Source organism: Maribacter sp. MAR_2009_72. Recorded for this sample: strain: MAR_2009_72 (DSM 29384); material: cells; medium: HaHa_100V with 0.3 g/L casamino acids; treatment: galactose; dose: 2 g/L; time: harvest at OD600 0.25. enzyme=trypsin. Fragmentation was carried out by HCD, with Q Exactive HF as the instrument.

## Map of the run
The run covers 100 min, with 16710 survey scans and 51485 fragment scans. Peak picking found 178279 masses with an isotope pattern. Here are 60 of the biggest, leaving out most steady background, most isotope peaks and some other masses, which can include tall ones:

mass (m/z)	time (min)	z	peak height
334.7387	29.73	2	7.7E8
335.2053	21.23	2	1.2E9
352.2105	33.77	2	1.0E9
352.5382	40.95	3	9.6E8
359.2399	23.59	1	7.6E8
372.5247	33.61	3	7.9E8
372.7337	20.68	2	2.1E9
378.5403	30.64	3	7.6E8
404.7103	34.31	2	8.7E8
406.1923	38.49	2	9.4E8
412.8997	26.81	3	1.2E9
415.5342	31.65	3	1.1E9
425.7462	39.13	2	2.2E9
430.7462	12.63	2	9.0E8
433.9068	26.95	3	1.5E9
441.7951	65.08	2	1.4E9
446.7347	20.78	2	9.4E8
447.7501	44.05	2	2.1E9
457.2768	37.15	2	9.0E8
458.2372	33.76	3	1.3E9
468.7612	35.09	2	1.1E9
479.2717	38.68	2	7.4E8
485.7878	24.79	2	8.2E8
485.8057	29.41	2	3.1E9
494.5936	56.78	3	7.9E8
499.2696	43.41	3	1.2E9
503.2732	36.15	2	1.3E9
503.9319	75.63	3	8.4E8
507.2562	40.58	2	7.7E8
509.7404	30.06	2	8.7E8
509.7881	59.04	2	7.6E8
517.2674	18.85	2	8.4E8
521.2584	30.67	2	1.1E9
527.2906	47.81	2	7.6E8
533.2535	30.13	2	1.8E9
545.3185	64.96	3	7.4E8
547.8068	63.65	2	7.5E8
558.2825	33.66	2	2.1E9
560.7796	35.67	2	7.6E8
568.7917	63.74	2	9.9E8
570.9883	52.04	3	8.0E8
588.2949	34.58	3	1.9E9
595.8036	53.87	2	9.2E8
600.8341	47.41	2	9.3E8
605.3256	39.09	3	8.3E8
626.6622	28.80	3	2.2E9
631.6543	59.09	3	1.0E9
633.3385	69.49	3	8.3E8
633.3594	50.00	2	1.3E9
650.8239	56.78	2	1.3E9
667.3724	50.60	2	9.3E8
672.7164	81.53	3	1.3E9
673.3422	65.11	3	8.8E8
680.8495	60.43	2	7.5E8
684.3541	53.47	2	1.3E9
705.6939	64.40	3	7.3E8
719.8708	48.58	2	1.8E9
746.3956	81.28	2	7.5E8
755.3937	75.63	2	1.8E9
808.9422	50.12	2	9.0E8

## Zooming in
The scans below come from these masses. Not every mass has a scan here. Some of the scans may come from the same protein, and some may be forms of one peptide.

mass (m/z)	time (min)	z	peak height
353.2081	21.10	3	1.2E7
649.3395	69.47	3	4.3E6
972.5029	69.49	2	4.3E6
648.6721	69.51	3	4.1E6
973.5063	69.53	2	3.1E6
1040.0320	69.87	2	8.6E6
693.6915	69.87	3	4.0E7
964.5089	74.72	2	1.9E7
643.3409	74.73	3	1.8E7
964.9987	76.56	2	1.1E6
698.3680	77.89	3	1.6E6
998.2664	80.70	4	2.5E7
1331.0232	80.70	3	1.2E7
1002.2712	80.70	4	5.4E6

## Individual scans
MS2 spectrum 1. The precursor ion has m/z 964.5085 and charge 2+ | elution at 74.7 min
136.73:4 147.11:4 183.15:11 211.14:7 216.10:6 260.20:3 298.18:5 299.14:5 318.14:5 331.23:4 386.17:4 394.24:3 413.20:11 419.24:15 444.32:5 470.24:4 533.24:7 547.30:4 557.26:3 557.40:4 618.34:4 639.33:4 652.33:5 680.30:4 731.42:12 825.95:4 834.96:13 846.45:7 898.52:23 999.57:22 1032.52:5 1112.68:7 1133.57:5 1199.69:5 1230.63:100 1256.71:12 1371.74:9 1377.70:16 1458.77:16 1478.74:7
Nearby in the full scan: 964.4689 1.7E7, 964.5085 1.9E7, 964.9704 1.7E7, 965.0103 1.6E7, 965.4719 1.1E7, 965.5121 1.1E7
Interpretation: AGMPLSDGSITPEDILAIK [confident]
Annotated peaks: 147.11 y1; 260.20 y2; 331.23 y3; 444.32 y4; 557.40 y5; 898.52 y8; 999.57 y9; 1199.69 y11; 1256.71 y12; 1371.74 y13; 1458.77 y14; 834.96 y16(2+); 470.24 b5; 825.95 y16-H2O(2+); 298.18 internal PLS; 413.20 internal PLSD; 639.33 internal PEDILA
Probably co-isolated: FSTNTFPTWDLAQPFR, charge 2, m/z 964.47; its peaks: 419.24 y3; 547.30 y4; 731.42 y6; 846.45 y7; 1032.52 y8; 1133.57 y9; 1230.63 y10; 1377.70 y11; 1478.74 y12

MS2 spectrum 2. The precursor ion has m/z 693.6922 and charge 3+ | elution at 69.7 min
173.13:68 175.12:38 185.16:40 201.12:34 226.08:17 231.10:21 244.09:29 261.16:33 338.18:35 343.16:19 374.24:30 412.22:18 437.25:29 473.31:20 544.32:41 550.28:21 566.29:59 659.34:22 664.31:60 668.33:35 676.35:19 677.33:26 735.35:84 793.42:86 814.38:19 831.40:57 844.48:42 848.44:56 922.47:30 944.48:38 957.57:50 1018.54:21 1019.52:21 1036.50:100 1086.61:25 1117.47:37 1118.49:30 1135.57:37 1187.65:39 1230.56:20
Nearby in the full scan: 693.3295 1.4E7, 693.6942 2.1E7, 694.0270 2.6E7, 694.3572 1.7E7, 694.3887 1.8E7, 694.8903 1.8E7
Interpretation: GPSAVQQYLVNEVQEVYR [probable]
Annotated peaks: 175.12 y1; 338.18 y2; 437.25 y3; 566.29 y4; 793.42 y6; 922.47 y7; 1036.50 y8; 1135.57 y9; 412.22 b5; 668.33 b7; 831.40 b8; 944.48 b9; 676.35 y5-H2O; 677.33 y5-NH3; 814.38 b8-NH3; 226.08 internal NE-H2O; 244.09 internal NE; 343.16 internal VNE
Probably co-isolated: SLTELEELVINK, charge 2, m/z 694.39; its peaks: 201.12 b2; 261.16 y2; 374.24 y3; 473.31 y4; 844.48 y7; 957.57 y8; 1086.61 y9; 1187.65 y10

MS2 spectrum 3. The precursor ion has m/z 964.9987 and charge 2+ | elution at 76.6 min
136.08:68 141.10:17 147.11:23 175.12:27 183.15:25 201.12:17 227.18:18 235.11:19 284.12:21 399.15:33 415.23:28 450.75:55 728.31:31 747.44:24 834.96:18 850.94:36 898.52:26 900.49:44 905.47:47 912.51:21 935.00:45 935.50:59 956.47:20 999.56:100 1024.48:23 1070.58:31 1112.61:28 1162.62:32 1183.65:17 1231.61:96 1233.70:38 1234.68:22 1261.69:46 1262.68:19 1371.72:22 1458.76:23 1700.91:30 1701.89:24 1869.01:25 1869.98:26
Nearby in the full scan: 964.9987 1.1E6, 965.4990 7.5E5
Interpretation: AGMPLSDGSITPEDILAIK with an M+1 precursor [likely]
Annotated peaks: 147.11 y1; 898.52 y8; 999.56 y9; 1371.72 y13; 1458.76 y14; 834.96 y16(2+); 900.49 y17(2+)

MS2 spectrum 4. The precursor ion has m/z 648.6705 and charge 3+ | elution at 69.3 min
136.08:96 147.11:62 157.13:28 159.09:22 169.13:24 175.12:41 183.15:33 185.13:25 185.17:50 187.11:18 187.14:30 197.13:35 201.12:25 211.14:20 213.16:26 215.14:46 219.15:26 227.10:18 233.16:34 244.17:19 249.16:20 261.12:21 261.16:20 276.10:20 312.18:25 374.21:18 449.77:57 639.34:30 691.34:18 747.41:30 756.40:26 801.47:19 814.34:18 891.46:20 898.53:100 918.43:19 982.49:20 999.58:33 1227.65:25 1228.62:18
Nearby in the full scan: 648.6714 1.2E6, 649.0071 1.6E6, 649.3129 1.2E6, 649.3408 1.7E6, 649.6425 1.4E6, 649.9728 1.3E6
Relative to scan 1, this peptide measures about 15.99 Da heavier. Recurring here: scan 1's y1, y8 and y9.
Interpretation: AGM[+15.9949]PLSDGSITPEDILAIK [probable]
Annotated peaks: 147.11 y1; 801.47 y7; 898.53 y8; 449.77 y8(2+); 999.58 y9; 276.10 b3; 814.34 b9-H2O; 982.49 b11-CH4SO

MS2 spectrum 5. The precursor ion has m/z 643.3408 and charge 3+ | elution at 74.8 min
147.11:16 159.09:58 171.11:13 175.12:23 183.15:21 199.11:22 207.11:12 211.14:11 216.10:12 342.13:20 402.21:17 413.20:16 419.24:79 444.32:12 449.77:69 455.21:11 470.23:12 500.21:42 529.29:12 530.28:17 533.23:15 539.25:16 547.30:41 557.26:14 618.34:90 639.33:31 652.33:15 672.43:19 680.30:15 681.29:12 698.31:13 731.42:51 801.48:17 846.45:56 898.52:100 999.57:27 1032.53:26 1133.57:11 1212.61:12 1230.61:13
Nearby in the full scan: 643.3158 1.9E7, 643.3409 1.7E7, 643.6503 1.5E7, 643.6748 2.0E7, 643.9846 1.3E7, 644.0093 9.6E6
The same neutral mass as scan 1, in a different charge state and at about the same time. Recurring here: that scan's y1, y4, y8 and y9.
Interpretation: AGMPLSDGSITPEDILAIK [probable]
Annotated peaks: 147.11 y1; 444.32 y4; 672.43 y6; 801.48 y7; 898.52 y8; 449.77 y8(2+); 999.57 y9; 342.13 internal PED; 455.21 internal PEDI; 470.23 internal PLSDG; 557.26 internal PLSDGS; 639.33 internal PEDILA
Probably co-isolated: FSTNTFPTWDLAQPFR, charge 3, m/z 643.32; its peaks: 175.12 y1; 419.24 y3; 547.30 y4; 618.34 y5; 731.42 y6; 846.45 y7; 1032.53 y8; 1133.57 y9

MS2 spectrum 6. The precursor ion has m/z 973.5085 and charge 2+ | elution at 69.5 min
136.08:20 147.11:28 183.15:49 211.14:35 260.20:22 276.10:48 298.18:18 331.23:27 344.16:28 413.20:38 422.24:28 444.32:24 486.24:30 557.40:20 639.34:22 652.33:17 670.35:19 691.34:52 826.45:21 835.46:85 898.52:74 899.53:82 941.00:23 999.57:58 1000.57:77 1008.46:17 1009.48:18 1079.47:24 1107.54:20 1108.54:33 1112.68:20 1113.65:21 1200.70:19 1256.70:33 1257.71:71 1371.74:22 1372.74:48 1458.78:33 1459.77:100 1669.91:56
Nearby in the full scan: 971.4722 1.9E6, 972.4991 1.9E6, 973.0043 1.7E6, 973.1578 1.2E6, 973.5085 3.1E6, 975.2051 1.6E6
Interpretation: AGM[+15.9949]PLSDGSITPEDILAIK with an M+2 precursor [confident]
Annotated peaks: 147.11 y1; 260.20 y2; 331.23 y3; 444.32 y4; 557.40 y5; 898.52 y8; 999.57 y9; 1256.70 y12; 1371.74 y13; 1458.78 y14; 276.10 b3; 486.24 b5; 826.45 y16-NH3(2+); 422.24 b5-CH4SO; 298.18 internal PLS; 413.20 internal PLSD; 639.34 internal PEDILA; 899.53 y8 iso1; 1000.57 y9 iso1; 1257.71 y12 iso1; 1372.74 y13 iso1; 1459.77 y14 iso1

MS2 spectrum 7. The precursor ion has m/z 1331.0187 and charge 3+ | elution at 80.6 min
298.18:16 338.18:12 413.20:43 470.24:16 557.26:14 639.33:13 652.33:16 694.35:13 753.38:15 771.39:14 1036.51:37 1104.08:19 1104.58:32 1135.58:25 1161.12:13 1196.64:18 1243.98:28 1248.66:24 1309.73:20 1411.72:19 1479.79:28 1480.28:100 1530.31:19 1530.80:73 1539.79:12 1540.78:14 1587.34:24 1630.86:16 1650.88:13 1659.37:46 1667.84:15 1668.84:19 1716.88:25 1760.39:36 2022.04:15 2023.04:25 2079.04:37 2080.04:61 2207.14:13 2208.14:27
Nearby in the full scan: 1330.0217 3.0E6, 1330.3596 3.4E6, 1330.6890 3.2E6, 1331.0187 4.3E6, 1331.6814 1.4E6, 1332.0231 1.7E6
Interpretation: AGMPLSDGSITPEDILAIKGPSAVQ[+0.9840]QYLVNEVQEVYR with an M+2 precursor [likely]; alternatively AGMPLSDGSITPEDILAIKGPSAVQQ[+0.9840]YLVNEVQEVYR with an M+2 precursor [unlikely]
Annotated peaks, assuming the first: 338.18 y2; 694.35 y5; 1036.51 y8; 1135.58 y9; 1248.66 y10; 1411.72 y11; 1539.79 y12; 2023.04 y17; 2080.04 y18; 2208.14 y19; 1104.58 y19(2+); 1196.64 y21(2+); 1309.73 y23(2+); 1480.28 y26(2+); 1530.80 y27(2+); 1587.34 y28(2+); 1630.86 y29(2+); 1659.37 y30(2+); 1716.88 y31(2+); 1760.39 y32(2+); 1243.98 y34(3+); 470.24 b5; 1668.84 b17; 1161.12 b24(2+); 1650.88 y30-NH3(2+); 298.18 internal PLS; 413.20 internal PLSD; 639.33 internal PEDILA; 1540.78 y12 iso1

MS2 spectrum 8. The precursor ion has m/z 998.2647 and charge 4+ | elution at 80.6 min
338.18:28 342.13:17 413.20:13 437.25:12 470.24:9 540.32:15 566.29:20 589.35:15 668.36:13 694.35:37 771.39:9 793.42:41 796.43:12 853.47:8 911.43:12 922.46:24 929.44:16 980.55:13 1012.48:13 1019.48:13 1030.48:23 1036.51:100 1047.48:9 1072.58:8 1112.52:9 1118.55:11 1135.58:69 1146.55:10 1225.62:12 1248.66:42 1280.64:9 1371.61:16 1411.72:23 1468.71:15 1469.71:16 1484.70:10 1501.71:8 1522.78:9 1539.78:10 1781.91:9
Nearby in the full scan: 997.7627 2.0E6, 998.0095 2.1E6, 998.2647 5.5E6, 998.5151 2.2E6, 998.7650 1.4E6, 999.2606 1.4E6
Interpretation: AGMPLSDGSITPEDILAIKGPSAVQQYLVNEVQEVYR with an M+2 precursor [likely]; alternatively AGMPLSDGSITPEDILAIKGPSAVQ[+0.9840]QYLVNEVQEVYR with an M+1 precursor [unlikely]
Annotated peaks, assuming the first: 338.18 y2; 437.25 y3; 566.29 y4; 694.35 y5; 793.42 y6; 922.46 y7; 1036.51 y8; 1135.58 y9; 1248.66 y10; 1411.72 y11; 1539.78 y12; 470.24 b5; 929.44 b10; 1030.48 b11; 1371.61 b14; 1484.70 b15; 1781.91 b18; 1019.48 y8-NH3; 1118.55 y9-NH3; 911.43 b10-H2O; 1012.48 b11-H2O; 342.13 internal PED; 413.20 internal PLSD

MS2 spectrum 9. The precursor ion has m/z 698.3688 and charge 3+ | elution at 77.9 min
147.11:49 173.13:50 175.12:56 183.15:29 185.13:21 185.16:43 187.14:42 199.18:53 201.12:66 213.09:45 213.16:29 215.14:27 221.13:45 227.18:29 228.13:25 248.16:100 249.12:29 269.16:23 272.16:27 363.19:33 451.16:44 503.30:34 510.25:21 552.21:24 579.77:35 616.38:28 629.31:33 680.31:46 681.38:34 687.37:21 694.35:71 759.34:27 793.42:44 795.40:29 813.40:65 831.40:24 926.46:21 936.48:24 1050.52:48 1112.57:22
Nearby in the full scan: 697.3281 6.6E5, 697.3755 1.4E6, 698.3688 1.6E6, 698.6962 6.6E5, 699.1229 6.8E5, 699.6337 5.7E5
Interpretation: GPSAVQQYLVNE[+14.0157]VQEVYR [possible]
Annotated peaks: 175.12 y1; 694.35 y5; 793.42 y6; 936.48 y7; 1050.52 y8; 831.40 b8

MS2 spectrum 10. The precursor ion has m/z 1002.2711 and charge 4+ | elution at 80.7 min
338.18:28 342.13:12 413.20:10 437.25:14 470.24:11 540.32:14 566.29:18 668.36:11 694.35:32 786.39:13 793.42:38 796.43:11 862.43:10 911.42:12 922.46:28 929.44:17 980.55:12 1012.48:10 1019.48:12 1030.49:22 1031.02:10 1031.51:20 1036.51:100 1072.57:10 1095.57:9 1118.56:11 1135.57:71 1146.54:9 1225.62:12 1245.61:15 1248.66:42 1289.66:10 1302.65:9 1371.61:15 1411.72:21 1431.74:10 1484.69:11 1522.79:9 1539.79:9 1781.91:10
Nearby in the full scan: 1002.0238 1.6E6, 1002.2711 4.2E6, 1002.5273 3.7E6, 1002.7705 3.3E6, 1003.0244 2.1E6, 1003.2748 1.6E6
Interpretation: AGMPLSDGSITPEDILAIKGP[+15.9949]SAVQQYLVNEVQEVYR with an M+2 precursor [probable]
Annotated peaks: 338.18 y2; 437.25 y3; 566.29 y4; 694.35 y5; 793.42 y6; 922.46 y7; 1036.51 y8; 1135.57 y9; 1248.66 y10; 1411.72 y11; 1539.79 y12; 470.24 b5; 929.44 b10; 1030.49 b11; 1371.61 b14; 1484.69 b15; 1781.91 b18; 1019.48 y8-NH3; 1118.56 y9-NH3; 911.42 b10-H2O; 1012.48 b11-H2O; 342.13 internal PED; 413.20 internal PLSD

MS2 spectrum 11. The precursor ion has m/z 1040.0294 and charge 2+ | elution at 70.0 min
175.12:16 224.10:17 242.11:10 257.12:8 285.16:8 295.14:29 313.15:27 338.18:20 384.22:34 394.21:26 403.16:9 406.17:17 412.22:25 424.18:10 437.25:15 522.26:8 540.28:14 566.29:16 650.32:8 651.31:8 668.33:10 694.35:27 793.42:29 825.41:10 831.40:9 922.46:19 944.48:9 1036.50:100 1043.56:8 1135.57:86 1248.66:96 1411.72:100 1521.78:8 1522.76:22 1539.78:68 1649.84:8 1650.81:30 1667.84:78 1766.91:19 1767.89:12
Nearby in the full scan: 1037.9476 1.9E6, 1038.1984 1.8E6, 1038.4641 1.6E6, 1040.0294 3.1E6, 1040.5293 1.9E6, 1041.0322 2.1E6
The same neutral mass as scan 2, at another charge and at about the same time. Recurring here: that scan's y1, y2, y3, y4, y6, y7, y8 and y9.
Interpretation: GPSAVQQYLVNEVQEVYR [confident]
Annotated peaks: 175.12 y1; 338.18 y2; 437.25 y3; 566.29 y4; 694.35 y5; 793.42 y6; 922.46 y7; 1036.50 y8; 1135.57 y9; 1248.66 y10; 1411.72 y11; 1539.78 y12; 1667.84 y13; 1766.91 y14; 242.11 b3; 313.15 b4; 412.22 b5; 540.28 b6; 668.33 b7; 831.40 b8; 944.48 b9; 1043.56 b10; 1521.78 y12-H2O; 1522.76 y12-NH3; 1650.81 y13-NH3; 825.41 y13-H2O(2+); 224.10 b3-H2O; 295.14 b4-H2O; 394.21 b5-H2O; 522.26 b6-H2O; 650.32 b7-H2O; 651.31 b7-NH3; 285.16 a4; 384.22 a5; 257.12 internal QQ

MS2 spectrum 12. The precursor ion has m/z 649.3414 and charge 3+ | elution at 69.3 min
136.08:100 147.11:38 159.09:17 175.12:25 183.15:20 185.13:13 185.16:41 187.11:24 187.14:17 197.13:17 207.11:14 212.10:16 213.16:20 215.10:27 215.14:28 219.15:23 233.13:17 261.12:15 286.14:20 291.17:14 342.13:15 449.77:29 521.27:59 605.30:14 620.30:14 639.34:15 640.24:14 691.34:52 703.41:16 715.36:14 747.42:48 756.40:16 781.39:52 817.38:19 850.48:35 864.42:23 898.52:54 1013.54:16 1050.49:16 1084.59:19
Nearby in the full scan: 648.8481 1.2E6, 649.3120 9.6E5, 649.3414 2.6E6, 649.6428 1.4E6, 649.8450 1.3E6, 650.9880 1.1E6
Interpretation: AGM[+15.9949]PLSDGSITPEDILAIK with an M+2 precursor [possible]
Annotated peaks: 147.11 y1; 898.52 y8; 449.77 y8(2+); 212.10 b3-CH4SO

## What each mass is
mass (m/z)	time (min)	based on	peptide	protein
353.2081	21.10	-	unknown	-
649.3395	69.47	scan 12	AGM[+15.9949]PLSDGSITPEDILAIK with an M+2 precursor (only a guess)	rpoC, if the peptide is right
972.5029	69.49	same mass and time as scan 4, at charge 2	AGM[+15.9949]PLSDGSITPEDILAIK	rpoC
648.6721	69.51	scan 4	AGM[+15.9949]PLSDGSITPEDILAIK	rpoC
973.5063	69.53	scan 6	AGM[+15.9949]PLSDGSITPEDILAIK with an M+2 precursor	rpoC
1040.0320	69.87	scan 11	GPSAVQQYLVNEVQEVYR	rpoC
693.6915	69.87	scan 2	GPSAVQQYLVNEVQEVYR	rpoC
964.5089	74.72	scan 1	AGMPLSDGSITPEDILAIK	rpoC
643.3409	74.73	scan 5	AGMPLSDGSITPEDILAIK	rpoC
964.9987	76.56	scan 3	AGMPLSDGSITPEDILAIK with an M+1 precursor (uncertain)	rpoC, if the peptide is right
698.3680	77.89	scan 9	GPSAVQQYLVNE[+14.0157]VQEVYR (only a guess)	rpoC, if the peptide is right
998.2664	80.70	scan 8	AGMPLSDGSITPEDILAIKGPSAVQQYLVNEVQEVYR with an M+2 precursor (uncertain)	rpoC
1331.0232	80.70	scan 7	AGMPLSDGSITPEDILAIKGPSAVQ[+0.9840]QYLVNEVQEVYR with an M+2 precursor (uncertain)	rpoC
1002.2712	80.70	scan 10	AGMPLSDGSITPEDILAIKGP[+15.9949]SAVQQYLVNEVQEVYR with an M+2 precursor	rpoC

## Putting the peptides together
- Scans 1, 2, 4, 5, 6, 7, 8, 10 and 11: 3 peptides of DNA-directed RNA polymerase subunit beta' (rpoC, A0ABY0U333, Maribacter dokdonensis). These scans cover residues 1208-1244 of its 1432 residues. Scans 3, 9 and 12 may belong here too.